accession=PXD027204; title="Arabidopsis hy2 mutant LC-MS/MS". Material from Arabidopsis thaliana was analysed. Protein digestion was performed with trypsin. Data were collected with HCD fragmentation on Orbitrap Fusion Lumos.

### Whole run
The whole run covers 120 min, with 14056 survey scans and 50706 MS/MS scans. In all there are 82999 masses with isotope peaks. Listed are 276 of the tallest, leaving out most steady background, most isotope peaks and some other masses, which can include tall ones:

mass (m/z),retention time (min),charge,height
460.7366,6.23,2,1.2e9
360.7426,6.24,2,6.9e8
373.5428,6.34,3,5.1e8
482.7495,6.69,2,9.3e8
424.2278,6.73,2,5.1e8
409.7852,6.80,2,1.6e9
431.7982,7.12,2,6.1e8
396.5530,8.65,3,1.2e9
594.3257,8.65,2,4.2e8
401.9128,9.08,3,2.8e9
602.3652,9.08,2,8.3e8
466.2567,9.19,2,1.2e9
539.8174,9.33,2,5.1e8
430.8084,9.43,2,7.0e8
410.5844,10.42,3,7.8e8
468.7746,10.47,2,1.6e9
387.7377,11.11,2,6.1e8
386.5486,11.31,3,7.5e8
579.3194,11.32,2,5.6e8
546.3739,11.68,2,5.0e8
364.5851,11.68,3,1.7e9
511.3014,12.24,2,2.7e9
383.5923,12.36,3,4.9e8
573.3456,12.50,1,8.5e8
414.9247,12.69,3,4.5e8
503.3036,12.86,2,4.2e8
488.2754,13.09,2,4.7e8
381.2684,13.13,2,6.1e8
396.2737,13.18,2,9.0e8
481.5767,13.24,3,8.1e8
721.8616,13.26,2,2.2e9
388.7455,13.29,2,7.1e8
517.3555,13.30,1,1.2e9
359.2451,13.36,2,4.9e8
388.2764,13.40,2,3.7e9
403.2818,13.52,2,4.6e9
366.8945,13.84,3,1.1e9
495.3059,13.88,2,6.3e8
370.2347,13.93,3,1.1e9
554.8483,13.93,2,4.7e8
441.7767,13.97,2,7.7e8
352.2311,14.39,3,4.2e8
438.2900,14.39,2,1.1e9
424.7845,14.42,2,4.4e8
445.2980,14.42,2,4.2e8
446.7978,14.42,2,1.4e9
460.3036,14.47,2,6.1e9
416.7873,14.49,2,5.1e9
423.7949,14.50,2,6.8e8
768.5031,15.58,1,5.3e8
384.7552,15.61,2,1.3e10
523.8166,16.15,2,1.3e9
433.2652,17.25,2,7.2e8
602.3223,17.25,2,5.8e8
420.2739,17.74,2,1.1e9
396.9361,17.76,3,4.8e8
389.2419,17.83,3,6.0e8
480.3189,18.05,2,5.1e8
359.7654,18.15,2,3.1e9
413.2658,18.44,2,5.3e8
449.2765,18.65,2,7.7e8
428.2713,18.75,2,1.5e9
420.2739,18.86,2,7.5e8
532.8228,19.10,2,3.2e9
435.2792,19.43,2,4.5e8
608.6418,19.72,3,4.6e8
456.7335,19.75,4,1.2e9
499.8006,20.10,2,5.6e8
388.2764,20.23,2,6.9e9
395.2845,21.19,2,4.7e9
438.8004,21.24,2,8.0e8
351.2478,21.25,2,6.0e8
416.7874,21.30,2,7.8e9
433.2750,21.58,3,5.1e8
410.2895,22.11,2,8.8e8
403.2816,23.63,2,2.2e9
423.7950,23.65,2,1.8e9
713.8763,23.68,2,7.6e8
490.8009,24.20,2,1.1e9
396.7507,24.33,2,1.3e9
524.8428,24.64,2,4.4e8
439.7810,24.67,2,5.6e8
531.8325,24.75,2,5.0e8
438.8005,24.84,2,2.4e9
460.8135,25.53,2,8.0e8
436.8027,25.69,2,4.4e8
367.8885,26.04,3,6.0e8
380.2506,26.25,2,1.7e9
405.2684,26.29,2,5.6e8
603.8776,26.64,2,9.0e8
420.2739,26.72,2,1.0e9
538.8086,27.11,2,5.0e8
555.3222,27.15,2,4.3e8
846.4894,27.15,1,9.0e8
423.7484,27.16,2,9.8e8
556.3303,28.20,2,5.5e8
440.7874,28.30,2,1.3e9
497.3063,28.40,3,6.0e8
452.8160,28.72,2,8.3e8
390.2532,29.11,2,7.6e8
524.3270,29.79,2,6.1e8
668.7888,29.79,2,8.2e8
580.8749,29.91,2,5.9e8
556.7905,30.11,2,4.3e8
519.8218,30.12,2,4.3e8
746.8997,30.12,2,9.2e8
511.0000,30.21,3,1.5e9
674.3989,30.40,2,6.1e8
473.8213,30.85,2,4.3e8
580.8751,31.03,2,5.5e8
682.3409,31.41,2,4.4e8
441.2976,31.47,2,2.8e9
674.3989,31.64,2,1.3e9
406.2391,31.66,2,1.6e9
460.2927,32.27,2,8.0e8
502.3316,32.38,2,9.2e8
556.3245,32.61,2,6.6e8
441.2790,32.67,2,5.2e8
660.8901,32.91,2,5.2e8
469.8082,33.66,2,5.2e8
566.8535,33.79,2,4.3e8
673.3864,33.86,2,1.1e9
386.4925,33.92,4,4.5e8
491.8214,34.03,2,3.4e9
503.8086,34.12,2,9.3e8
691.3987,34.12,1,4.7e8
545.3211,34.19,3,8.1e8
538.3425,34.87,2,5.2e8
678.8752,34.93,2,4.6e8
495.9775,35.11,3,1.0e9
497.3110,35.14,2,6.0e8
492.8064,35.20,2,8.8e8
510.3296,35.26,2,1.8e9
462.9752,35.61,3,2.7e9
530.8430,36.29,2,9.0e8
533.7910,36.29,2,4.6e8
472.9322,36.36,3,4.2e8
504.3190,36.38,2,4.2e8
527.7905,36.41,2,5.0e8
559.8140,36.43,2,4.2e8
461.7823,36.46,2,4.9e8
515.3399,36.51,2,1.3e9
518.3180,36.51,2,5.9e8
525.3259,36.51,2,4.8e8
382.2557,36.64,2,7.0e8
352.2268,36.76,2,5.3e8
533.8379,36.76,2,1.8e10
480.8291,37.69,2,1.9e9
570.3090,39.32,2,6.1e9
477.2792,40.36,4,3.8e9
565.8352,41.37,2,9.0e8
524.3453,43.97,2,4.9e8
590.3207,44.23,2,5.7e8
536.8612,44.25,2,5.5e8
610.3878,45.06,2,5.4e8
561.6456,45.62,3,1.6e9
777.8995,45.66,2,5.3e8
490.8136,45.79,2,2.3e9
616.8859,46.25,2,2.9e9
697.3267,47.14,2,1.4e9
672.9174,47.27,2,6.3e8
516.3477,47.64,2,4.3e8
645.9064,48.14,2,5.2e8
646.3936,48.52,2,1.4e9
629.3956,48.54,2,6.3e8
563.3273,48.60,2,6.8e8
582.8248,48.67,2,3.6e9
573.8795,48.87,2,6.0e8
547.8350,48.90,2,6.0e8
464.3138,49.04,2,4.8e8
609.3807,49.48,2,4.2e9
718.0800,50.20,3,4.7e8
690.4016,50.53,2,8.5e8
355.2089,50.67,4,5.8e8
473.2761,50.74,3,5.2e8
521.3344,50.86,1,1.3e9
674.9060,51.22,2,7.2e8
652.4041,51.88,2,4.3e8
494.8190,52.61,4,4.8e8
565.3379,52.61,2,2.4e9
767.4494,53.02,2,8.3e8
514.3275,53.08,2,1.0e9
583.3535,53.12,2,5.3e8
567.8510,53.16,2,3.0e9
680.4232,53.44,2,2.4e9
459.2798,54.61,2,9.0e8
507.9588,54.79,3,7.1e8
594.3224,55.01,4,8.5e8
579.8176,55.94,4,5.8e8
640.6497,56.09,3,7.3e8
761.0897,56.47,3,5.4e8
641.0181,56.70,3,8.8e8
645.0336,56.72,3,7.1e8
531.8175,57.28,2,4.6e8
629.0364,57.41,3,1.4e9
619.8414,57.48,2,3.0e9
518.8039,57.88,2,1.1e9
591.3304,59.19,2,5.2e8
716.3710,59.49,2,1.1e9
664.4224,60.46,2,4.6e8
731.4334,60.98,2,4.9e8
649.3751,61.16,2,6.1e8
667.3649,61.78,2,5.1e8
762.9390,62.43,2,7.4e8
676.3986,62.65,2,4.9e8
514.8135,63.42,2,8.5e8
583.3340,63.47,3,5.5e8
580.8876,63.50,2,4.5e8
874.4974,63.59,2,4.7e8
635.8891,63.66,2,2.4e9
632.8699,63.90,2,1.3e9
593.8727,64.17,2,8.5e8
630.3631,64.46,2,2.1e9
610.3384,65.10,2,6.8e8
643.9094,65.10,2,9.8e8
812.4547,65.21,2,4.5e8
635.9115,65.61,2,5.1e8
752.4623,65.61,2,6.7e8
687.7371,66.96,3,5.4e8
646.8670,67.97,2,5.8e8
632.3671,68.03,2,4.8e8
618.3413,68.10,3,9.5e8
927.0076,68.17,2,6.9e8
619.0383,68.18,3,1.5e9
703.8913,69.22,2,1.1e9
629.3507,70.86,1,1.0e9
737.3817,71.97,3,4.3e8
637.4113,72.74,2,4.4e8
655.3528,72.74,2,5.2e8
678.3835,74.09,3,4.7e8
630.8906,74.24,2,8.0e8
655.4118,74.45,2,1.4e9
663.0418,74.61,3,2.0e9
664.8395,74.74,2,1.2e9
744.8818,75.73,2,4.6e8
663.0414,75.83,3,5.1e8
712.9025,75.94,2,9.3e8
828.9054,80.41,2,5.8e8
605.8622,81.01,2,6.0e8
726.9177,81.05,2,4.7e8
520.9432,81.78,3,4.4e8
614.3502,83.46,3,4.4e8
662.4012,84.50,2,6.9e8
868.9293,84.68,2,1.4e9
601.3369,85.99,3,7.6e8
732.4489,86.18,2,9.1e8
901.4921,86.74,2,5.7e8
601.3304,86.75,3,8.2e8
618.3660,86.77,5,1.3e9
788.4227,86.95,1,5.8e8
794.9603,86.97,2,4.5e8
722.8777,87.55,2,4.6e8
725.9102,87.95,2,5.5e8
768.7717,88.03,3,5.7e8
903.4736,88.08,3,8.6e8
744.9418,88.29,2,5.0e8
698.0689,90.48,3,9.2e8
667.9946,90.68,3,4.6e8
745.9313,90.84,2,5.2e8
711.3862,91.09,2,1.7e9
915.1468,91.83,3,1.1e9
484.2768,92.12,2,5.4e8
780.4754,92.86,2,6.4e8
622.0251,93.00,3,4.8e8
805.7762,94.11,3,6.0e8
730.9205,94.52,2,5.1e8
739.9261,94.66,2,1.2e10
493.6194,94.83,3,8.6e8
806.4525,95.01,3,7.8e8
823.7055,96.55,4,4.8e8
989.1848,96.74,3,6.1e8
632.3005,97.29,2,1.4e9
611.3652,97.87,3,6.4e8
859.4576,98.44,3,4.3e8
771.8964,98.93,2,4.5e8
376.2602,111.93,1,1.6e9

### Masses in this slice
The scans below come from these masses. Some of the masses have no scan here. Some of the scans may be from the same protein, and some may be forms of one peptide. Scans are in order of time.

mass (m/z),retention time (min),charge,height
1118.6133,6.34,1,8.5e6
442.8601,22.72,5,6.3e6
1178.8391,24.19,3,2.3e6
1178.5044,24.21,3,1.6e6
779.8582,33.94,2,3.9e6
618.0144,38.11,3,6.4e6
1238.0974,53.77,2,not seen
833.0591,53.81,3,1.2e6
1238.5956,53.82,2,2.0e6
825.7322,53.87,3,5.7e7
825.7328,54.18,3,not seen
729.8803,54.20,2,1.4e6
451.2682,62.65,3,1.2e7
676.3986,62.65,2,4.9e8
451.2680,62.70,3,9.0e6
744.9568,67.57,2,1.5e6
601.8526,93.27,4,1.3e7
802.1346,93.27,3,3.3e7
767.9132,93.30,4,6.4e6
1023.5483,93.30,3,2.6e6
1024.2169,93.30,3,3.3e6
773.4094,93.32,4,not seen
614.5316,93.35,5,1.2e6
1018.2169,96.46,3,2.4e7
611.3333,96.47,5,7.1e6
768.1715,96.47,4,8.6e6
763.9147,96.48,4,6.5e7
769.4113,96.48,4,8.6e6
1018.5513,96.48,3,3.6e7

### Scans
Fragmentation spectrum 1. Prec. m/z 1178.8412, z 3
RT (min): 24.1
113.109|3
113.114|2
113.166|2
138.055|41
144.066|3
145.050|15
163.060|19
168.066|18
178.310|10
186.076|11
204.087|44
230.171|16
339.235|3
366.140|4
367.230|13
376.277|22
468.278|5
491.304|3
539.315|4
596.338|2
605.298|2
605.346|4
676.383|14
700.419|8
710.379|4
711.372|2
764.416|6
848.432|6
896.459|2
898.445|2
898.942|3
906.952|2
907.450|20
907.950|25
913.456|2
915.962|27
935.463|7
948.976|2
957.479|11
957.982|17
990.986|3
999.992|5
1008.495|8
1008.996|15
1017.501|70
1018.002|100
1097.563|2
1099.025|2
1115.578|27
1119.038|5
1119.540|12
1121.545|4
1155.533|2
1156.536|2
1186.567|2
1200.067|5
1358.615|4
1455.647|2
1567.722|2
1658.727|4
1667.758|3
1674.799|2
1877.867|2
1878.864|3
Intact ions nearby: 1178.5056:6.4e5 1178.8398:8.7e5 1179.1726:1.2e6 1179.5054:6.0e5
Interpretation: [TMT6plex]-HTAGN[Glycan:HexNAc2Hex8]WSGDANDK[TMT6plex] via the M+1 peak
How sure: fairly confident
Identified fragments:
376.277 y1
491.304 y2
605.346 y3
676.383 y4
848.432 y6
935.463 y7
1121.545 y8
367.230 b1
468.278 b2
539.315 b3
596.338 b4
710.379 b5
896.459 b6
1155.533 b9
1455.647 b12
339.235 a1
138.055 HexNAc fragment
144.066 HexNAc fragment
168.066 HexNAc-2H2O
186.076 HexNAc-H2O
204.087 HexNAc
366.140 HexHexNAc
915.962 Y0 2+
1017.501 Y1 2+
1119.038 Y2 2+
1200.067 Y3 2+
230.171 intact tag
1018.002 Y1 2+ isotope
1119.540 Y2 2+ isotope
1156.536 b9 isotope

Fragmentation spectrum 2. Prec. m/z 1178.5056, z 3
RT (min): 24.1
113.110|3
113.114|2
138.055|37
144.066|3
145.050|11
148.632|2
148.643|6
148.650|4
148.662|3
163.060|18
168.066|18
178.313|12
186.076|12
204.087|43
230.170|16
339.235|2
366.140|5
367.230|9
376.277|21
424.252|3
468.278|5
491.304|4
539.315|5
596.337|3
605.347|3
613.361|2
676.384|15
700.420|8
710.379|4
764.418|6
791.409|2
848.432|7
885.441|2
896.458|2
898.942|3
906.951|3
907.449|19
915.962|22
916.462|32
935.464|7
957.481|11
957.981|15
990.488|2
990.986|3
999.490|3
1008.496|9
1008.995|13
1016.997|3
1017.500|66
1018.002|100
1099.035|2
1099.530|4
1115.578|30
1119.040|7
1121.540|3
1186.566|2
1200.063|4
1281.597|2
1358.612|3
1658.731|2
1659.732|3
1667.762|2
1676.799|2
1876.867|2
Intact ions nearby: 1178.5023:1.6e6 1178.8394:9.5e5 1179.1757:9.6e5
Interpretation: [TMT6plex]-HTAGN[Glycan:HexNAc2Hex8]WSGDANDK[TMT6plex]
How sure: fairly confident
Identified fragments:
376.277 y1
491.304 y2
605.347 y3
676.384 y4
791.409 y5
848.432 y6
935.464 y7
1121.540 y8
367.230 b1
468.278 b2
539.315 b3
596.337 b4
710.379 b5
896.458 b6
339.235 a1
138.055 HexNAc fragment
144.066 HexNAc fragment
168.066 HexNAc-2H2O
186.076 HexNAc-H2O
204.087 HexNAc
366.140 HexHexNAc
915.962 Y0 2+
1017.500 Y1 2+
1119.040 Y2 2+
1200.063 Y3 2+
230.170 intact tag
916.462 Y0 2+ isotope
1018.002 Y1 2+ isotope

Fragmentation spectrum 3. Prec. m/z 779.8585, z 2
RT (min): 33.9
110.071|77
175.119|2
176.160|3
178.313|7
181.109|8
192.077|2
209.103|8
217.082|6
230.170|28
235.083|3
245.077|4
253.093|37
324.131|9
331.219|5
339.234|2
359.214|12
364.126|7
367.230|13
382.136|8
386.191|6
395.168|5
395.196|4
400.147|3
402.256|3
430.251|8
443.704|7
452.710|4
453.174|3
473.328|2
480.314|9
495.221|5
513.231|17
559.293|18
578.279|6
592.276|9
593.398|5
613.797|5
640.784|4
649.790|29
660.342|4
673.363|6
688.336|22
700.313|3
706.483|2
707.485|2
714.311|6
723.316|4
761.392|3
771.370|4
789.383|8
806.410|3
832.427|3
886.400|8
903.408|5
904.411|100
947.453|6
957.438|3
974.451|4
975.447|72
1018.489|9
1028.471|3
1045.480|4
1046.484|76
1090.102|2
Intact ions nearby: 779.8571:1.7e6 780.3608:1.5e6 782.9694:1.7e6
Interpretation: [TMT6plex]-EAEETDAAHDEL
How sure: confident
Identified fragments:
513.231 y4
359.214 b1
430.251 b2
559.293 b3
688.336 b4
789.383 b5
904.411 b6
975.447 b7
1046.484 b8
592.276 b9 2+
649.790 b10 2+
714.311 b11 2+
495.221 y4-H2O
771.370 b5-H2O
886.400 b6-H2O
957.438 b7-H2O
1028.471 b8-H2O
640.784 b10-H2O 2+
331.219 a1
402.256 a2
660.342 a4
761.392 a5
947.453 a7
1018.489 a8
181.109 int(AH-CO)
209.103 int(AH)
217.082 int(TD)
245.077 int(DE)
253.093 int(HD)
324.131 int(AHD)
364.126 int(HDE-H2O)
382.136 int(HDE)
395.168 int(DAAH)
453.174 int(AHDE)
110.071 imm. H
230.170 intact tag

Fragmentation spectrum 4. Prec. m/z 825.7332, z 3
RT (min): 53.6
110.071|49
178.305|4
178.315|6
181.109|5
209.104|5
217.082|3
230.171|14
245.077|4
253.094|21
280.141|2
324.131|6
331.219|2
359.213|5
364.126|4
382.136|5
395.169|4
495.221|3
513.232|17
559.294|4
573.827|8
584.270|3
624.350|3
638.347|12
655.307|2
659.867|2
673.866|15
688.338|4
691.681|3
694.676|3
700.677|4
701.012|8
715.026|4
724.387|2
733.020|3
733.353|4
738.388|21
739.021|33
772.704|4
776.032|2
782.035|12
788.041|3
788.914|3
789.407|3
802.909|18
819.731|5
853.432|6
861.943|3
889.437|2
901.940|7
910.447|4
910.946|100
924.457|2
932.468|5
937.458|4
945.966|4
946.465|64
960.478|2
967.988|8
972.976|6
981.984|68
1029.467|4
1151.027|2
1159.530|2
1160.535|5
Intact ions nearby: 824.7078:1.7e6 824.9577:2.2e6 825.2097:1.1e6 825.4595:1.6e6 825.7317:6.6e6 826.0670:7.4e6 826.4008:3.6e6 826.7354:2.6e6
Compared with scan 3, the neutral mass is about 916.48 Da heavier. Shared peaks include that scan's b1, b3, b4 and y4.
Interpretation: [TMT6plex]-EAEETK[TMT6plex]EAEETDAAHDEL
How sure: confident
Identified fragments:
513.232 y4
584.270 y5
655.307 y6
359.213 b1
559.294 b3
688.338 b4
573.827 b6 2+
638.347 b7 2+
673.866 b8 2+
738.388 b9 2+
802.909 b10 2+
853.432 b11 2+
910.946 b12 2+
946.465 b13 2+
981.984 b14 2+
495.221 y4-H2O
901.940 b12-H2O 2+
937.458 b13-H2O 2+
972.976 b14-H2O 2+
331.219 a1
819.731 prec-H2O 3+
181.109 int(AH-CO)
209.104 int(AH)
217.082 int(TD)
245.077 int(DE)
253.094 int(HD)
280.141 int(AAH)
324.131 int(AHD)
364.126 int(HDE-H2O)
382.136 int(HDE)
395.169 int(DAAH)
110.071 imm. H
230.171 intact tag

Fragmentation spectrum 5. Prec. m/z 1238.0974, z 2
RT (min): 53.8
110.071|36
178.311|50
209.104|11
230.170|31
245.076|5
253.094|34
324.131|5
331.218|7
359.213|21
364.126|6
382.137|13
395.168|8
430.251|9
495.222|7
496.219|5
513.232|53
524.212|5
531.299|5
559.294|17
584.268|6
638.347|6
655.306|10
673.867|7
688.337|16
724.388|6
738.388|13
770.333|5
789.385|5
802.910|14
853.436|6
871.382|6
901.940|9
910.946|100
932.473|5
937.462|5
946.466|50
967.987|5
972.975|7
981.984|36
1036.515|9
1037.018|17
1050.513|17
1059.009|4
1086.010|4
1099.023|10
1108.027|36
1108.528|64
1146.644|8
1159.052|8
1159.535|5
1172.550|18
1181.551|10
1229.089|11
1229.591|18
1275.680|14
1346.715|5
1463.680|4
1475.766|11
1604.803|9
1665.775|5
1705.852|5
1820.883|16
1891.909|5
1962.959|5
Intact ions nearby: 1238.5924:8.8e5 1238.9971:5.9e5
The same neutral mass as scan 4, at another charge and at about the same time. Shared peaks include that scan's b10 2+, b11 2+, b12 2+, b13 2+, b14 2+, y4, y5 and y6.
Interpretation: [TMT6plex]-EAEETK[TMT6plex]EAEETDAAHDEL
How sure: confident
Identified fragments:
513.232 y4
584.268 y5
655.306 y6
770.333 y7
871.382 y8
359.213 b1
430.251 b2
559.294 b3
688.337 b4
789.385 b5
1146.644 b6
1275.680 b7
1346.715 b8
1475.766 b9
738.388 b9 2+
1604.803 b10
802.910 b10 2+
1705.852 b11
853.436 b11 2+
1820.883 b12
910.946 b12 2+
1891.909 b13
946.466 b13 2+
1962.959 b14
981.984 b14 2+
1050.513 b15 2+
1108.027 b16 2+
1172.550 b17 2+
495.222 y4-H2O
901.940 b12-H2O 2+
937.462 b13-H2O 2+
972.975 b14-H2O 2+
1099.023 b16-H2O 2+
331.218 a1
531.299 a3
1229.089 prec-H2O 2+
1229.591 prec-NH3 2+
209.104 int(AH)
245.076 int(DE)
253.094 int(HD)
324.131 int(AHD)
364.126 int(HDE-H2O)
382.137 int(HDE)
395.168 int(DAAH)
110.071 imm. H
230.170 intact tag
1108.528 b16 2+ isotope

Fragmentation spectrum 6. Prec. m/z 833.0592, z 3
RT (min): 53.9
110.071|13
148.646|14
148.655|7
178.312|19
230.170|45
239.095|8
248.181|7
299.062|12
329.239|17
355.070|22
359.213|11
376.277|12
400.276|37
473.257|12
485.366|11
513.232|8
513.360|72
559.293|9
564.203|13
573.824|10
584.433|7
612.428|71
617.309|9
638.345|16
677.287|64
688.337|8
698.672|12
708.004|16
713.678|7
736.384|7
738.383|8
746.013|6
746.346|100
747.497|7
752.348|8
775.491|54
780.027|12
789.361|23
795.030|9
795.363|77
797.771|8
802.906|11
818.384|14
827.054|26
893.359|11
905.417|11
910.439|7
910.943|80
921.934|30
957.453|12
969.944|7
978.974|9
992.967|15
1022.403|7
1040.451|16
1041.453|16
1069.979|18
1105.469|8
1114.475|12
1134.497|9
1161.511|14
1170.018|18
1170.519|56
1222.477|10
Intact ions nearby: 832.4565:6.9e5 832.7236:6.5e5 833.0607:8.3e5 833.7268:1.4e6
Interpretation: no peptide assigned

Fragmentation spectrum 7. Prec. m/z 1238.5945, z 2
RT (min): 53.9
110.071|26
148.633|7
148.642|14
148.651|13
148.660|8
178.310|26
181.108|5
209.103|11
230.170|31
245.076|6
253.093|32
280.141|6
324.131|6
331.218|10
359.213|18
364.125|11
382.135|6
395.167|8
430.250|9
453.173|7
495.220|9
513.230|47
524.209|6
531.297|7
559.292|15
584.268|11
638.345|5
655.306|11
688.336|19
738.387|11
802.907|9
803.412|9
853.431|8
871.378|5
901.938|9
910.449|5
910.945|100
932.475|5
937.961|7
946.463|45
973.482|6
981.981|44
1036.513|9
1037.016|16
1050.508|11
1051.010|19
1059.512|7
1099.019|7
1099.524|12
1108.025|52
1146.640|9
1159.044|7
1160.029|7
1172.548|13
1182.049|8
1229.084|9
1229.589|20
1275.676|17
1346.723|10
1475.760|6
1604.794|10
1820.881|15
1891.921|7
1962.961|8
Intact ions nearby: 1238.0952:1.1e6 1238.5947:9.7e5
Interpretation: [TMT6plex]-EAEETK[TMT6plex]EAEETDAAHDEL via the M+1 peak
How sure: confident
Identified fragments:
513.230 y4
584.268 y5
655.306 y6
871.378 y8
359.213 b1
430.250 b2
559.292 b3
688.336 b4
1146.640 b6
1275.676 b7
1346.723 b8
1475.760 b9
738.387 b9 2+
1604.794 b10
802.907 b10 2+
853.431 b11 2+
1820.881 b12
910.945 b12 2+
1891.921 b13
946.463 b13 2+
1962.961 b14
981.981 b14 2+
1050.508 b15 2+
1108.025 b16 2+
1172.548 b17 2+
495.220 y4-H2O
901.938 b12-H2O 2+
1099.019 b16-H2O 2+
331.218 a1
531.297 a3
1229.084 prec-H2O 2+
1229.589 prec-NH3 2+
181.108 int(AH-CO)
209.103 int(AH)
245.076 int(DE)
253.093 int(HD)
280.141 int(AAH)
324.131 int(AHD)
364.125 int(HDE-H2O)
382.135 int(HDE)
395.167 int(DAAH)
453.173 int(AHDE)
110.071 imm. H
230.170 intact tag
803.412 b10 2+ isotope
1051.010 b15 2+ isotope
1099.524 b16-H2O 2+ isotope

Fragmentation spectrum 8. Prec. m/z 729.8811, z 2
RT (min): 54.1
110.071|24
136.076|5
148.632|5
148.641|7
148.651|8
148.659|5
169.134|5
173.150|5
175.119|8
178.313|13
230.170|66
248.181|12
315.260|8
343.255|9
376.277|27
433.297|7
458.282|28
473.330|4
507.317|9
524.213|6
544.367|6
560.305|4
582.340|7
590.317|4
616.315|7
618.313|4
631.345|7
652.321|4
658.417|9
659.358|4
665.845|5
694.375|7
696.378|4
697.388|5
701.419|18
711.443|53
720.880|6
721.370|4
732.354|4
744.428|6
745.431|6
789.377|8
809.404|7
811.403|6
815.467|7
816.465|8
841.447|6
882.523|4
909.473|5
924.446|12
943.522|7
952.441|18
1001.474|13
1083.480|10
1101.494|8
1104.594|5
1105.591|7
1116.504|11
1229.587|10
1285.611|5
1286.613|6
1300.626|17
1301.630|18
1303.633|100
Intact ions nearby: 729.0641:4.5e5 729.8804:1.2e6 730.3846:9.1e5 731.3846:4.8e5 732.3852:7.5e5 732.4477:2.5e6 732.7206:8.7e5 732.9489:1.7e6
Interpretation: [TMT6plex]-LDC[Carbamidomethyl]GGGYMK[TMT6plex]
How sure: confident
Identified fragments:
376.277 y1
507.317 y2
841.447 y6
1001.474 y7
1116.504 y8
343.255 b1
458.282 b2
618.313 b3
732.354 b5
789.377 b6
952.441 b7
1083.480 b8
315.260 a1
590.317 a3
924.446 a7
720.880 prec-H2O 2+
721.370 prec-NH3 2+
136.076 imm. Y
230.170 intact tag

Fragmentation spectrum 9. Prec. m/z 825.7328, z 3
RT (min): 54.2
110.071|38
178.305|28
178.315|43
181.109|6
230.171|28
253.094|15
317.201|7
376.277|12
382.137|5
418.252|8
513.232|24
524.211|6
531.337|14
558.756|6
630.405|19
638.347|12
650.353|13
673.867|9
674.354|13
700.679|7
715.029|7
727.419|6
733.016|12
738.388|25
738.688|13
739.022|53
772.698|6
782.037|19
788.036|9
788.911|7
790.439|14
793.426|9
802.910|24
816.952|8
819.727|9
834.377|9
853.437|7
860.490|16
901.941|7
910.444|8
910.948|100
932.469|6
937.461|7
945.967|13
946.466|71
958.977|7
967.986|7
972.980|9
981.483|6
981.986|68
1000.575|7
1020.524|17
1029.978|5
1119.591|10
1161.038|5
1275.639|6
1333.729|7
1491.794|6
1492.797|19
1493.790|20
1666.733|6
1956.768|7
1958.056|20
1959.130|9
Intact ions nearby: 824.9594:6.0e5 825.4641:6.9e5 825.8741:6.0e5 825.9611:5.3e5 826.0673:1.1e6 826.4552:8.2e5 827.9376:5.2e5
Same precursor as scan 4. Shared peaks include scan 4's b8 2+, b9 2+, b10 2+, b11 2+, b12 2+, b13 2+, b14 2+ and y4.
Interpretation: [TMT6plex]-EAEETK[TMT6plex]EAEETDAAHDEL
How sure: fairly confident
Identified fragments:
513.232 y4
638.347 b7 2+
673.867 b8 2+
738.388 b9 2+
802.910 b10 2+
853.437 b11 2+
910.948 b12 2+
946.466 b13 2+
981.986 b14 2+
901.941 b12-H2O 2+
937.461 b13-H2O 2+
972.980 b14-H2O 2+
819.727 prec-H2O 3+
253.094 int(HD)
382.137 int(HDE)
110.071 imm. H
230.171 intact tag

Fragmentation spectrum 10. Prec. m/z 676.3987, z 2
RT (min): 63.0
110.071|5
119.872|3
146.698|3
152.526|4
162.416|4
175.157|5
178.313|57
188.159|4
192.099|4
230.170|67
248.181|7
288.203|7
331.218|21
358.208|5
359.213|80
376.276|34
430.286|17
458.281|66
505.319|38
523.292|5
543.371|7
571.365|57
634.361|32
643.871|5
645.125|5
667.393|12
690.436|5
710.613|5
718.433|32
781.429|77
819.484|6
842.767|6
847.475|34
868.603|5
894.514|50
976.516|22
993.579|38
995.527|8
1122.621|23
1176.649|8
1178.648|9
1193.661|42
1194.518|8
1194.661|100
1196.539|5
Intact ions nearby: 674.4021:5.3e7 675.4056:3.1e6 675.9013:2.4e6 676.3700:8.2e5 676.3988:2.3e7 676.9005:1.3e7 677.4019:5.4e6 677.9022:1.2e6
Interpretation: [TMT6plex]-EVIFEEK[TMT6plex]
How sure: confident
Identified fragments:
376.276 y1
505.319 y2
634.361 y3
781.429 y4
894.514 y5
993.579 y6
359.213 b1
458.281 b2
571.365 b3
718.433 b4
847.475 b5
976.516 b6
331.218 a1
430.286 a2
543.371 a3
690.436 a4
819.484 a5
667.393 prec-H2O 2+
230.170 intact tag

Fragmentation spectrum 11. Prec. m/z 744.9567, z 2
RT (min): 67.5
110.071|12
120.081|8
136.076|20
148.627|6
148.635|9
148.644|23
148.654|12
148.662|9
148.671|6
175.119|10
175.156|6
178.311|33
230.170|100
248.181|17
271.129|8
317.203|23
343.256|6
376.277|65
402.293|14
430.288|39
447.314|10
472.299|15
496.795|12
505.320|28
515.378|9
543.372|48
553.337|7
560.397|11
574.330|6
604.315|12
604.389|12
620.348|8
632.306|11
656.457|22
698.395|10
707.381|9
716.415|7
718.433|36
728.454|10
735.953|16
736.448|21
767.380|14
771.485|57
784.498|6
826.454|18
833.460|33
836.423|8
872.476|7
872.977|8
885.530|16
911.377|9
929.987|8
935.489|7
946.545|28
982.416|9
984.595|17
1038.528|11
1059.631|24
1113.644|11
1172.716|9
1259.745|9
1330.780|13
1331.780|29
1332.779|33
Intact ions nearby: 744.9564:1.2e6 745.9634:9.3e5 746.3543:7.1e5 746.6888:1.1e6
Interpretation: [TMT6plex]-SILIDNVEK[TMT6plex]
How sure: confident
Identified fragments:
376.277 y1
505.320 y2
604.389 y3
718.433 y4
833.460 y5
946.545 y6
1059.631 y7
1172.716 y8
317.203 b1
430.288 b2
543.372 b3
656.457 b4
771.485 b5
885.530 b6
984.595 b7
1113.644 b8
402.293 a2
515.378 a3
735.953 prec-H2O 2+
736.448 prec-NH3 2+
230.170 intact tag

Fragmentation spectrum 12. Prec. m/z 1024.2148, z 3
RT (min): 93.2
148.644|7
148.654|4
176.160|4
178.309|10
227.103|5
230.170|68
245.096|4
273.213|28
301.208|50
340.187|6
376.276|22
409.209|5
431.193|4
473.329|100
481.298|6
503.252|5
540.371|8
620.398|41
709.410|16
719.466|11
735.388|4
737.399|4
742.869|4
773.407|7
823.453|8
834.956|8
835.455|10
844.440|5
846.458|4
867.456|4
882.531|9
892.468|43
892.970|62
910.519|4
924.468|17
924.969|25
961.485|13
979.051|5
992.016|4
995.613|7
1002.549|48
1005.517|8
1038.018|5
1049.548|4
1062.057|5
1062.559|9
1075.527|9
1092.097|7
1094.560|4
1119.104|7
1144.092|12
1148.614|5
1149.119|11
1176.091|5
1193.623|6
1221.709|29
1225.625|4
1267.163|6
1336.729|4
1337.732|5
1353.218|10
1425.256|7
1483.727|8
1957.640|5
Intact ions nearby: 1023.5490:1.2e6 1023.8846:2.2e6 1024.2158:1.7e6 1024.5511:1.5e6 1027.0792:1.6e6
Interpretation: [TMT6plex]-APM[Oxidation]IDN[Deamidated]PEFK[TMT6plex]DDPELYVFPK[TMT6plex] via the M+1 peak
How sure: tentative
Alternatives: [TMT6plex]-APM[Oxidation]IDNPEFK[TMT6plex]DDPELYVFPK[TMT6plex] via the M+2 peak (tentative)
Identified fragments (best match):
376.276 y1
473.329 y2
620.398 y3
719.466 y4
882.531 y5
995.613 y6
1221.709 y8
1336.729 y9
1149.119 y15 2+
301.208 b1
773.407 b5
867.456 b11 2+
924.969 b12 2+
1038.018 b14 2+
1094.560 b15 2+
1176.091 b16 2+
1225.625 b17 2+
481.298 b3-CH4SO
709.410 b5-CH4SO
273.213 a1
1002.549 prec-CH4SO 3+
227.103 int(PE)
245.096 int(PM[Oxidation])
340.187 int(PEL)
503.252 int(PELY)
735.388 int(FK[TMT6plex]DD)
846.458 int(PEFK[TMT6plex]D)
961.485 int(PEFK[TMT6plex]DD)
230.170 intact tag
1337.732 y9 isotope

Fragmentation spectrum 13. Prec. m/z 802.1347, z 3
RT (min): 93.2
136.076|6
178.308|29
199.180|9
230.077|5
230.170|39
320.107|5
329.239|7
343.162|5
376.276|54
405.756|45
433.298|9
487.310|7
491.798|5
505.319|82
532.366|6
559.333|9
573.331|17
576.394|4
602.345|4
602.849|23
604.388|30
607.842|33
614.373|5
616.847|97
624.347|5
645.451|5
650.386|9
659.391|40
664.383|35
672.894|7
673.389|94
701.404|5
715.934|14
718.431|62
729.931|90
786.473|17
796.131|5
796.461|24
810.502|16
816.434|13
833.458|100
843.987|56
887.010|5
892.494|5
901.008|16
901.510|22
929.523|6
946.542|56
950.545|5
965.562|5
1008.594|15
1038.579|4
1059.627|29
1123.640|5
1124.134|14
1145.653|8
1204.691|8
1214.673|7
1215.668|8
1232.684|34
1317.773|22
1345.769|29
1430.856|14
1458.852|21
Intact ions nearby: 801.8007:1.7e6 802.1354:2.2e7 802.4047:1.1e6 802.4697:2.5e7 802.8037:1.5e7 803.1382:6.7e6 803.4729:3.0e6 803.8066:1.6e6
Against scan 11, this peptide measures about 915.48 Da heavier. Shared peaks include that scan's y1, y2, y3, y4, y5, y6 and y7. Shifted by that mass: scan 11's b1 to 1232.684 (b9 here), b2 to 1345.769 (b10 here), b3 to 1458.852 (b11 here).
Interpretation: [TMT6plex]-VLRPDATYSILIDNVEK[TMT6plex]
How sure: confident
Identified fragments:
376.276 y1
505.319 y2
604.388 y3
718.431 y4
833.458 y5
946.542 y6
1059.627 y7
1038.579 y16 2+
329.239 b1
810.502 b5
405.756 b5 2+
491.798 b7 2+
1145.653 b8
573.331 b8 2+
1232.684 b9
616.847 b9 2+
1345.769 b10
673.389 b10 2+
1458.852 b11
729.931 b11 2+
786.473 b12 2+
843.987 b13 2+
901.008 b14 2+
950.545 b15 2+
487.310 y2-H2O
701.404 y4-NH3
816.434 y5-NH3
929.523 y6-NH3
965.562 b7-NH3
1214.673 b9-H2O
1215.668 b9-NH3
607.842 b9-H2O 2+
664.383 b10-H2O 2+
892.494 b14-NH3 2+
1204.691 a9
1317.773 a10
1430.856 a11
796.131 prec-H2O 3+
796.461 prec-NH3 3+
230.077 int(DN)
343.162 int(IDN)
136.076 imm. Y
230.170 intact tag
901.510 b14 2+ isotope

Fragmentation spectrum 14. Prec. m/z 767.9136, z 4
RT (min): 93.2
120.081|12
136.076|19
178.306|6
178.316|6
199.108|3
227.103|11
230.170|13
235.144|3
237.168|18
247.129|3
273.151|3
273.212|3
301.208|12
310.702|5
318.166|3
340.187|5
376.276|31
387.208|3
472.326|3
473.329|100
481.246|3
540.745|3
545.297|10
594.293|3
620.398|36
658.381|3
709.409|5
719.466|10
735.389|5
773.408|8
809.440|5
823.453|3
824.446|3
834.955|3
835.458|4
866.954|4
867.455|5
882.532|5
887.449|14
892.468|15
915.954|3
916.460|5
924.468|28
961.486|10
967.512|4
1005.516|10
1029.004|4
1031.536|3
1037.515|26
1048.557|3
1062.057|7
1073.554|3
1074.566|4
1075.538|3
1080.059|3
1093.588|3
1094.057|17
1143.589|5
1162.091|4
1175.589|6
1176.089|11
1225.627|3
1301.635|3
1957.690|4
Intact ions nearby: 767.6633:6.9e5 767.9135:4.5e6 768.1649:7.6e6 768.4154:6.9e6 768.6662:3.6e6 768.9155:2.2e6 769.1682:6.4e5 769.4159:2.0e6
Interpretation: [TMT6plex]-APM[Oxidation]IDNPEFK[TMT6plex]DDPELYVFPK[TMT6plex]
How sure: confident
Identified fragments:
376.276 y1
473.329 y2
237.168 y2 2+
620.398 y3
310.702 y3 2+
719.466 y4
882.532 y5
301.208 b1
545.297 b3
658.381 b4
773.408 b5
887.449 b6
809.440 b10 2+
866.954 b11 2+
924.468 b12 2+
1037.515 b14 2+
1094.057 b15 2+
1175.589 b16 2+
709.409 b5-CH4SO
823.453 b6-CH4SO
915.954 b12-NH3 2+
1029.004 b14-NH3 2+
273.212 a1
199.108 int(PE-CO)
227.103 int(PE)
340.187 int(PEL)
735.389 int(FK[TMT6plex]DD)
961.486 int(PEFK[TMT6plex]DD)
120.081 imm. F
136.076 imm. Y
230.170 intact tag
867.455 b11 2+ isotope
916.460 b12-NH3 2+ isotope
1176.089 b16 2+ isotope

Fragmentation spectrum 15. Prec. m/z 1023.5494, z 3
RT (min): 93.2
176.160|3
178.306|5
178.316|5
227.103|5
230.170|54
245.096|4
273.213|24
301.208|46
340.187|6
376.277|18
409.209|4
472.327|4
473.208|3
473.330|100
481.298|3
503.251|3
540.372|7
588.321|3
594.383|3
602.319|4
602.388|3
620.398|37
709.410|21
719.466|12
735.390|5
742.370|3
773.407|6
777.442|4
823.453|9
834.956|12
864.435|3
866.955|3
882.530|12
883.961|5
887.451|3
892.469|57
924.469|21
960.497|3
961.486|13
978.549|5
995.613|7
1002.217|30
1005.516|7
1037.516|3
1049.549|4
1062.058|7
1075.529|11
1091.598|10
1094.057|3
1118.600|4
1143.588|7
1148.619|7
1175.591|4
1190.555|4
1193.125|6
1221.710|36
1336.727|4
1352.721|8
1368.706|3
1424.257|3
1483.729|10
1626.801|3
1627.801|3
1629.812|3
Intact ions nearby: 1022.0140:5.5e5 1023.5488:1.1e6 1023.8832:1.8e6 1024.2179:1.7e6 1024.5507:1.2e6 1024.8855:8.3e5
Same neutral mass as scan 14, at another charge and at about the same time. Shared peaks include that scan's b14 2+, b15 2+, b16 2+, y1, y2, y3, y4 and y5.
Interpretation: [TMT6plex]-APM[Oxidation]IDNPEFK[TMT6plex]DDPELYVFPK[TMT6plex]
How sure: confident
Identified fragments:
376.277 y1
473.330 y2
620.398 y3
719.466 y4
882.530 y5
995.613 y6
1221.710 y8
1336.727 y9
978.549 y12 2+
1091.598 y14 2+
1148.619 y15 2+
301.208 b1
773.407 b5
887.451 b6
866.955 b11 2+
924.469 b12 2+
1037.516 b14 2+
1094.057 b15 2+
1175.591 b16 2+
602.388 y3-H2O
481.298 b3-CH4SO
594.383 b4-CH4SO
709.410 b5-CH4SO
823.453 b6-CH4SO
1049.549 b8-CH4SO
273.213 a1
1002.217 prec-CH4SO 3+
227.103 int(PE)
245.096 int(PM[Oxidation])
340.187 int(PEL)
473.208 int(PM[Oxidation]ID)
503.251 int(PELY)
588.321 int(K[TMT6plex]DD)
602.319 int(PELYV)
735.390 int(FK[TMT6plex]DD)
961.486 int(PEFK[TMT6plex]DD)
230.170 intact tag

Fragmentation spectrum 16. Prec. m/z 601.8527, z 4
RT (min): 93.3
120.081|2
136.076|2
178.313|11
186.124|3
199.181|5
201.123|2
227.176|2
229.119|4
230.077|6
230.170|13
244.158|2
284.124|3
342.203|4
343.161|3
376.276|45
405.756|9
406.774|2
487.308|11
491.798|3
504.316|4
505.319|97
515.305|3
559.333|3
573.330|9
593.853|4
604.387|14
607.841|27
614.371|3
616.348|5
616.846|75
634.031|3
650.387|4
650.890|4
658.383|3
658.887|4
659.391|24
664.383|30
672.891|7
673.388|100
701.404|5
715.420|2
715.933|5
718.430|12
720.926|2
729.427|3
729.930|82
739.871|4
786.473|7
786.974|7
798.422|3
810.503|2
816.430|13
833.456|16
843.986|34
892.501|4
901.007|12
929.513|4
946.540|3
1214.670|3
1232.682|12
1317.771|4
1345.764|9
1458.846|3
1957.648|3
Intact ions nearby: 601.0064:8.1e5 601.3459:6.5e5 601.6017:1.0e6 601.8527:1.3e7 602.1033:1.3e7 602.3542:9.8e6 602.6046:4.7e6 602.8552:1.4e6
Same neutral mass as scan 13, at another charge and at about the same time. Shared peaks include that scan's b13 2+, b14 2+, y1, y2, y3, y4, y5 and y6.
Interpretation: [TMT6plex]-VLRPDATYSILIDNVEK[TMT6plex]
How sure: confident
Identified fragments:
376.276 y1
505.319 y2
604.387 y3
718.430 y4
833.456 y5
946.540 y6
810.503 b5
405.756 b5 2+
491.798 b7 2+
573.330 b8 2+
1232.682 b9
616.846 b9 2+
1345.764 b10
673.388 b10 2+
1458.846 b11
729.930 b11 2+
786.473 b12 2+
843.986 b13 2+
901.007 b14 2+
487.308 y2-H2O
244.158 y2-H2O 2+
701.404 y4-NH3
816.430 y5-NH3
929.513 y6-NH3
1214.670 b9-H2O
607.841 b9-H2O 2+
664.383 b10-H2O 2+
720.926 b11-H2O 2+
892.501 b14-NH3 2+
1317.771 a10
199.181 int(IL-CO)
201.123 int(SI)
227.176 int(IL)
229.119 int(ID)
230.077 int(DN)
284.124 int(PDA)
342.203 int(LID)
343.161 int(IDN)
136.076 imm. Y
230.170 intact tag
786.974 b12 2+ isotope

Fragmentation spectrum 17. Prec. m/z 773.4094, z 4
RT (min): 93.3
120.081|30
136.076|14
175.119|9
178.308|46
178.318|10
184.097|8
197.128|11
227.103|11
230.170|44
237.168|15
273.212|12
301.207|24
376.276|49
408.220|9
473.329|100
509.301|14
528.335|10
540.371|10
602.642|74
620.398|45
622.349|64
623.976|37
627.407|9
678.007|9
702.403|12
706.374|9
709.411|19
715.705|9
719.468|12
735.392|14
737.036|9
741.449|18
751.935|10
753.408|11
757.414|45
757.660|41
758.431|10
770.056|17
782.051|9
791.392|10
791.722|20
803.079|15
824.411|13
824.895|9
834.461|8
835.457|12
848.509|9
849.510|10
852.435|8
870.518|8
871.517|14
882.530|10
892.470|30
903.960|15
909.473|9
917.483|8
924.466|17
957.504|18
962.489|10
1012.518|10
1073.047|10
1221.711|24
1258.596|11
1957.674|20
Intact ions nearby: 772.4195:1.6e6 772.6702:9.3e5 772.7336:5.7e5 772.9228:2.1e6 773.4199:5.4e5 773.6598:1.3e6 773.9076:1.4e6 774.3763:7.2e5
Interpretation: [TMT6plex]-APMIDNP[Oxidation]EFK[TMT6plex]DDPELYVFPK[TMT6plex] plus a sodium ion in place of a proton (+21.982 Da), site not determined
How sure: doubtful
Alternatives: [TMT6plex]-APM[Oxidation]IDNPEFK[TMT6plex]DDPELYVFPK[TMT6plex] plus a sodium ion in place of a proton (+21.982 Da), site not determined (doubtful)
Identified fragments (best match):
376.276 y1
473.329 y2
237.168 y2 2+
620.398 y3
719.468 y4
882.530 y5
622.349 y8 2+
301.207 b1
757.414 b5
924.466 b12 2+
273.212 a1
735.392 int(FK[TMT6plex]DD)
120.081 imm. F
136.076 imm. Y
230.170 intact tag

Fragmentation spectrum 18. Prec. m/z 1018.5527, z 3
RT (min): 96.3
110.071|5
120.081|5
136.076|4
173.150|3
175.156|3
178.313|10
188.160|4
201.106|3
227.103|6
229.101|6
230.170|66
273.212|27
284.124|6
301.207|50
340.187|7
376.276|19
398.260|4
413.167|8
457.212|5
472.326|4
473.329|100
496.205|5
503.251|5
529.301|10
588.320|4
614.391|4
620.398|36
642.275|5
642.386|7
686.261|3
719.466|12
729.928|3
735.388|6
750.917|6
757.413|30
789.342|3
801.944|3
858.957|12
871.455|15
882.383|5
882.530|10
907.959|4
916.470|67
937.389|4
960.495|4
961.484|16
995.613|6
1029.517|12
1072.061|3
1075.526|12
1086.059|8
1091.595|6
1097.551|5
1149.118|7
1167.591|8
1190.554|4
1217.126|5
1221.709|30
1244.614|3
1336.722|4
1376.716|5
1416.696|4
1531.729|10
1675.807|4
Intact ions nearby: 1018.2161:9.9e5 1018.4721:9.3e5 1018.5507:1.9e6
Interpretation: [TMT6plex]-APMIDNPEFK[TMT6plex]DDPELYVFPK[TMT6plex] via the M+1 peak
How sure: confident
Identified fragments:
376.276 y1
473.329 y2
620.398 y3
719.466 y4
882.530 y5
995.613 y6
1221.709 y8
1091.595 y14 2+
1376.716 y19 2+
301.207 b1
398.260 b2
529.301 b3
642.386 b4
757.413 b5
871.455 b6
1097.551 b8
1244.614 b9
858.957 b11 2+
916.470 b12 2+
1029.517 b14 2+
1086.059 b15 2+
1167.591 b16 2+
1217.126 b17 2+
907.959 b12-NH3 2+
273.212 a1
614.391 a4
201.106 int(PM-CO)
227.103 int(PE)
229.101 int(PM)
340.187 int(PEL)
457.212 int(PMID)
503.251 int(PELY)
588.320 int(K[TMT6plex]DD)
735.388 int(FK[TMT6plex]DD)
961.484 int(PEFK[TMT6plex]DD)
120.081 imm. F
136.076 imm. Y
230.170 intact tag

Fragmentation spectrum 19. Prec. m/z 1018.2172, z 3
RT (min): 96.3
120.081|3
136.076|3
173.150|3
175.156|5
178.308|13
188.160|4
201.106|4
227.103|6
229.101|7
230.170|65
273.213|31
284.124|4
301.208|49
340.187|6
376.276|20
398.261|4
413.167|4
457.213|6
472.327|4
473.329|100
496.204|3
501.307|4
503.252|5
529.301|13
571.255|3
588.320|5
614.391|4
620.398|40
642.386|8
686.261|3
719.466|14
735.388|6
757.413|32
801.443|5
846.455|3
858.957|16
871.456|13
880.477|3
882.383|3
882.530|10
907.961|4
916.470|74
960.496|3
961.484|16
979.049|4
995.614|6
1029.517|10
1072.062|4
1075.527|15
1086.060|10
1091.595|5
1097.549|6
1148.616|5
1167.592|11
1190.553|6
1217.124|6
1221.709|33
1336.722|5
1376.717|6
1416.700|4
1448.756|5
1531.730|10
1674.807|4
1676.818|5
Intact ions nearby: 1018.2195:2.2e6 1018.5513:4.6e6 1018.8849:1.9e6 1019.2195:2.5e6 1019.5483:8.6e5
Relative to scan 14, this peptide measures about 16.00 Da lighter. The peaks in common include that scan's b1, y1, y2, y3, y4 and y5. Shifted by that mass, divided by the ion's charge: scan 14's b3 to 529.301, b4 to 642.386, b5 to 757.413, b6 to 871.456, b10 2+ to 801.443.
Interpretation: [TMT6plex]-APMIDNPEFK[TMT6plex]DDPELYVFPK[TMT6plex]
How sure: confident
Identified fragments:
376.276 y1
473.329 y2
620.398 y3
719.466 y4
882.530 y5
995.614 y6
1221.709 y8
1091.595 y14 2+
1148.616 y15 2+
1376.717 y19 2+
301.208 b1
398.261 b2
529.301 b3
642.386 b4
757.413 b5
871.456 b6
1097.549 b8
801.443 b10 2+
858.957 b11 2+
916.470 b12 2+
1029.517 b14 2+
1086.060 b15 2+
1167.592 b16 2+
1217.124 b17 2+
907.961 b12-NH3 2+
273.213 a1
501.307 a3
614.391 a4
201.106 int(PM-CO)
227.103 int(PE)
229.101 int(PM)
340.187 int(PEL)
457.213 int(PMID)
503.252 int(PELY)
571.255 int(PMIDN)
588.320 int(K[TMT6plex]DD)
735.388 int(FK[TMT6plex]DD)
846.455 int(PEFK[TMT6plex]D)
961.484 int(PEFK[TMT6plex]DD)
120.081 imm. F
136.076 imm. Y
230.170 intact tag

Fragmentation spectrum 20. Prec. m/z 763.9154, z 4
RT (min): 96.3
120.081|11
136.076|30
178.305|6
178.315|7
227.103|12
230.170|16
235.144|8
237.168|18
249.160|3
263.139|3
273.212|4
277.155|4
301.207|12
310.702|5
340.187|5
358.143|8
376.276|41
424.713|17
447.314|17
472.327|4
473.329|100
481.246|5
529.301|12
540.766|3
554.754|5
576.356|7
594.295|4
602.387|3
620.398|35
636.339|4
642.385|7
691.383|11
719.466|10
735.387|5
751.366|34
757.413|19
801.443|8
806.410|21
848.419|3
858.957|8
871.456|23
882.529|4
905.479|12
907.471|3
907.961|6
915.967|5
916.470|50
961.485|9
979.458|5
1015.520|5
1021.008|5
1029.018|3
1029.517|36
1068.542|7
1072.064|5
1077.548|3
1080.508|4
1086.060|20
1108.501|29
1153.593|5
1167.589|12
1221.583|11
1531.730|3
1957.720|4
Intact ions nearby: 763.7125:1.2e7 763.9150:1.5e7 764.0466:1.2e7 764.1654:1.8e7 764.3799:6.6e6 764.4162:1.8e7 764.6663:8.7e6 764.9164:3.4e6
The same neutral mass as scan 19, in a different charge state and at about the same time. Shared peaks include that scan's b14 2+, b15 2+, b16 2+, y1, y2, y3, y4 and y5.
Interpretation: [TMT6plex]-APMIDNPEFK[TMT6plex]DDPELYVFPK[TMT6plex]
How sure: confident
Identified fragments:
376.276 y1
473.329 y2
237.168 y2 2+
620.398 y3
310.702 y3 2+
719.466 y4
882.529 y5
301.207 b1
529.301 b3
642.385 b4
757.413 b5
871.456 b6
801.443 b10 2+
858.957 b11 2+
916.470 b12 2+
1029.517 b14 2+
1086.060 b15 2+
1167.589 b16 2+
602.387 y3-H2O
907.471 b12-H2O 2+
907.961 b12-NH3 2+
1021.008 b14-NH3 2+
1077.548 b15-NH3 2+
273.212 a1
227.103 int(PE)
235.144 int(YV-CO)
249.160 int(LY-CO)
263.139 int(YV)
277.155 int(LY)
340.187 int(PEL)
735.387 int(FK[TMT6plex]DD)
961.485 int(PEFK[TMT6plex]DD)
120.081 imm. F
136.076 imm. Y
230.170 intact tag

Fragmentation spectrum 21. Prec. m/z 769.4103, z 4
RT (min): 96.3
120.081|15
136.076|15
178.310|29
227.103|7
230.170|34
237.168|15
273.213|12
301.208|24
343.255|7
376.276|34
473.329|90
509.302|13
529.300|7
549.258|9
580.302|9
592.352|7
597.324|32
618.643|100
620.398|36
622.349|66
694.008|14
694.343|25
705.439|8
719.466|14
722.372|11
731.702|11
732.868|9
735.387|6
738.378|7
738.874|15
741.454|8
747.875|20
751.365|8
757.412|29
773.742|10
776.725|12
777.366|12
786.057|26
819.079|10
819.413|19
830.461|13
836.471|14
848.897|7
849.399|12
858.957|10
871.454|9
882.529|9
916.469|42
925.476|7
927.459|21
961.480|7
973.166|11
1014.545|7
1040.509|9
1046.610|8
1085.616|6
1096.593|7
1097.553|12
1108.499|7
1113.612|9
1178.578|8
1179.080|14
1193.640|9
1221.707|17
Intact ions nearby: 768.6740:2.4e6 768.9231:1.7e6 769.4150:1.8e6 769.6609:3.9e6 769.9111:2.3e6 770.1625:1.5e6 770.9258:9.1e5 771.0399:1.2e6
Compared with scan 20, the neutral mass is about 21.98 Da heavier. The peaks in common include scan 20's b11 2+, b12 2+, y1, y2, y2 2+, y3, y4 and y5. Shifted by that mass, divided by the ion's charge: scan 20's b14 2+ to 1040.509, b16 2+ to 1178.578.
Interpretation: [TMT6plex]-APMIDNPEFK[TMT6plex]DDPELYVFPK[TMT6plex] + a sodium ion in place of a proton (+21.982 Da) (site open)
How sure: fairly confident
Identified fragments:
376.276 y1
473.329 y2
237.168 y2 2+
620.398 y3
719.466 y4
882.529 y5
622.349 y8 2+
735.387 y14 3+
925.476 y19 3+
301.208 b1
529.300 b3
757.412 b5
871.454 b6
1097.553 b8
858.957 b11 2+
916.469 b12 2+
1040.509 b14 2+
1178.578 b16 2+
273.213 a1
227.103 int(PE)
961.480 int(PEFK[TMT6plex]DD)
120.081 imm. F
136.076 imm. Y
230.170 intact tag
1179.080 b16 2+ isotope

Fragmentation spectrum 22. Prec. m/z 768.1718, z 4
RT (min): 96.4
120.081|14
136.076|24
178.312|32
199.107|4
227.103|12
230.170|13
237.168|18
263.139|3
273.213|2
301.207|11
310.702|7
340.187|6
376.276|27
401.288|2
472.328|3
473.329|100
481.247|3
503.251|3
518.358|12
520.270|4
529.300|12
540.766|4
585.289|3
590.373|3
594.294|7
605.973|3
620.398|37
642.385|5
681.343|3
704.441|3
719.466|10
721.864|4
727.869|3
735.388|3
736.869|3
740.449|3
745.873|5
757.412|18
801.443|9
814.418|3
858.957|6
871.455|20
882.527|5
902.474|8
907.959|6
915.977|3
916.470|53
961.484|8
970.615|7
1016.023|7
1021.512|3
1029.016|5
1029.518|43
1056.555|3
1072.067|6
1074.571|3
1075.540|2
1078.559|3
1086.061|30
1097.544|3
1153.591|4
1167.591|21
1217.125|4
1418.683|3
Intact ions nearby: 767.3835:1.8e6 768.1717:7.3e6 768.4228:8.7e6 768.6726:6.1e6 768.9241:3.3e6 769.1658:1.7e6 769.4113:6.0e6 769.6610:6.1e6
Interpretation: [TMT6plex]-APMIDNPEFK[TMT6plex]DDP[Oxidation]ELYVFPK[TMT6plex] via the M+1 peak
How sure: leaning
Identified fragments:
376.276 y1
473.329 y2
237.168 y2 2+
620.398 y3
310.702 y3 2+
719.466 y4
882.527 y5
301.207 b1
529.300 b3
642.385 b4
757.412 b5
871.455 b6
1097.544 b8
801.443 b10 2+
858.957 b11 2+
916.470 b12 2+
907.959 b12-NH3 2+
273.213 a1
199.107 int(PE-CO)
227.103 int(PE)
263.139 int(YV)
735.388 int(FK[TMT6plex]DD)
961.484 int(PEFK[TMT6plex]DD)
120.081 imm. F
136.076 imm. Y
230.170 intact tag

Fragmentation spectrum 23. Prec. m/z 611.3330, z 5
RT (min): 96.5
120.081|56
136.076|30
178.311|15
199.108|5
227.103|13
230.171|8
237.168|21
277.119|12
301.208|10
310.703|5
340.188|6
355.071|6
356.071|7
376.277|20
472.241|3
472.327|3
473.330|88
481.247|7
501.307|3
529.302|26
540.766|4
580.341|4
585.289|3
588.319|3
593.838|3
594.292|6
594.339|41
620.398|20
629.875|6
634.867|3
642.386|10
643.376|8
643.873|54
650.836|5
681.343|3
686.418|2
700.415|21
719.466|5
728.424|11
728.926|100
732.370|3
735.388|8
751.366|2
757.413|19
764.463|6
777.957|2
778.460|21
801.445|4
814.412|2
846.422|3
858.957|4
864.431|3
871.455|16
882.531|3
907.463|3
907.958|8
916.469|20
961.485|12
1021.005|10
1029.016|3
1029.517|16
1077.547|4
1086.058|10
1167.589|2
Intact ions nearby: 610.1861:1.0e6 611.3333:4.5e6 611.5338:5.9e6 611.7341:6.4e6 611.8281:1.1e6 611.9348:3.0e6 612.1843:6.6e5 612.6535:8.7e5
Same neutral mass as scan 19, in a different charge state and at about the same time. Shared peaks include scan 19's b14 2+, b15 2+, b16 2+, y1, y2, y3, y4 and y5.
Interpretation: [TMT6plex]-APMIDNPEFK[TMT6plex]DDPELYVFPK[TMT6plex]
How sure: confident
Identified fragments:
376.277 y1
473.330 y2
237.168 y2 2+
620.398 y3
310.703 y3 2+
719.466 y4
882.531 y5
301.208 b1
529.302 b3
642.386 b4
757.413 b5
871.455 b6
801.445 b10 2+
858.957 b11 2+
916.469 b12 2+
1029.517 b14 2+
1086.058 b15 2+
1167.589 b16 2+
907.463 b12-H2O 2+
907.958 b12-NH3 2+
1021.005 b14-NH3 2+
1077.547 b15-NH3 2+
501.307 a3
199.108 int(PE-CO)
227.103 int(PE)
277.119 int(EF)
340.188 int(PEL)
588.319 int(K[TMT6plex]DD)
735.388 int(FK[TMT6plex]DD)
961.485 int(PEFK[TMT6plex]DD)
120.081 imm. F
136.076 imm. Y
230.171 intact tag

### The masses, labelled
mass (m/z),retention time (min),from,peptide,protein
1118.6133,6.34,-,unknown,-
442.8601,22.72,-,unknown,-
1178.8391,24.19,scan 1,[TMT6plex]-HTAGN[Glycan:HexNAc2Hex8]WSGDANDK[TMT6plex] via the M+1 peak,CRT1 (or a close relative)
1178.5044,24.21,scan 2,[TMT6plex]-HTAGN[Glycan:HexNAc2Hex8]WSGDANDK[TMT6plex],CRT1 (or a close relative)
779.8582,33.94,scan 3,[TMT6plex]-EAEETDAAHDEL,CRT1
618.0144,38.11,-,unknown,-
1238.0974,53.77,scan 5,[TMT6plex]-EAEETK[TMT6plex]EAEETDAAHDEL,CRT1
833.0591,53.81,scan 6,unknown,-
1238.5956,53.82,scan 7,[TMT6plex]-EAEETK[TMT6plex]EAEETDAAHDEL via the M+1 peak,CRT1
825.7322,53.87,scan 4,[TMT6plex]-EAEETK[TMT6plex]EAEETDAAHDEL,CRT1
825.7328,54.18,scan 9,[TMT6plex]-EAEETK[TMT6plex]EAEETDAAHDEL,CRT1
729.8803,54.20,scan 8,[TMT6plex]-LDC[Carbamidomethyl]GGGYMK[TMT6plex],CRT1 (or a close relative)
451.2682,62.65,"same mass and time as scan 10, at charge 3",[TMT6plex]-EVIFEEK[TMT6plex],CRT1
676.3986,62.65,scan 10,[TMT6plex]-EVIFEEK[TMT6plex],CRT1
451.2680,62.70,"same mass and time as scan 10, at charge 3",[TMT6plex]-EVIFEEK[TMT6plex],CRT1
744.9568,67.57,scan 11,[TMT6plex]-SILIDNVEK[TMT6plex],CRT1 (or a close relative)
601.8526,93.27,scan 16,[TMT6plex]-VLRPDATYSILIDNVEK[TMT6plex],CRT1
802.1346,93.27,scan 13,[TMT6plex]-VLRPDATYSILIDNVEK[TMT6plex],CRT1
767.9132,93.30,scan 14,[TMT6plex]-APM[Oxidation]IDNPEFK[TMT6plex]DDPELYVFPK[TMT6plex],CRT1
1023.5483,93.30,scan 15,[TMT6plex]-APM[Oxidation]IDNPEFK[TMT6plex]DDPELYVFPK[TMT6plex],CRT1
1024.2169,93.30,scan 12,[TMT6plex]-APM[Oxidation]IDN[Deamidated]PEFK[TMT6plex]DDPELYVFPK[TMT6plex] via the M+1 peak (uncertain),CRT1
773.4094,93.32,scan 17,[TMT6plex]-APMIDNP[Oxidation]EFK[TMT6plex]DDPELYVFPK[TMT6plex] + a sodium ion in place of a proton (+21.982 Da) (site open) (only a guess),"CRT1, if the peptide is right"
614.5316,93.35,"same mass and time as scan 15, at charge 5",[TMT6plex]-APM[Oxidation]IDNPEFK[TMT6plex]DDPELYVFPK[TMT6plex],CRT1
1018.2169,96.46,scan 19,[TMT6plex]-APMIDNPEFK[TMT6plex]DDPELYVFPK[TMT6plex],CRT1
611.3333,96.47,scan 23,[TMT6plex]-APMIDNPEFK[TMT6plex]DDPELYVFPK[TMT6plex],CRT1
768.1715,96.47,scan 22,[TMT6plex]-APMIDNPEFK[TMT6plex]DDP[Oxidation]ELYVFPK[TMT6plex] via the M+1 peak (uncertain),"CRT1, if the peptide is right"
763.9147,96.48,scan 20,[TMT6plex]-APMIDNPEFK[TMT6plex]DDPELYVFPK[TMT6plex],CRT1
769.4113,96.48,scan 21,"[TMT6plex]-APMIDNPEFK[TMT6plex]DDPELYVFPK[TMT6plex] and a sodium ion in place of a proton (+21.982 Da), position not fixed by the fragments",CRT1
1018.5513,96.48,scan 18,[TMT6plex]-APMIDNPEFK[TMT6plex]DDPELYVFPK[TMT6plex] via the M+1 peak,CRT1

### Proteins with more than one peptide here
- Scans 1, 2, 3, 4, 5, 7, 8, 9, 10, 11, 12, 13, 14, 15, 16, 18, 19, 20, 21 and 23: 8 peptides of Calreticulin-1 (CRT1, O04151). These scans cover residues 23-29, 55-67, 106-114, 178-194, 295-314 and 408-425 of its 425 residues. 3 of the peptides could also come from a close relative. Scans 17 and 22 may belong here too.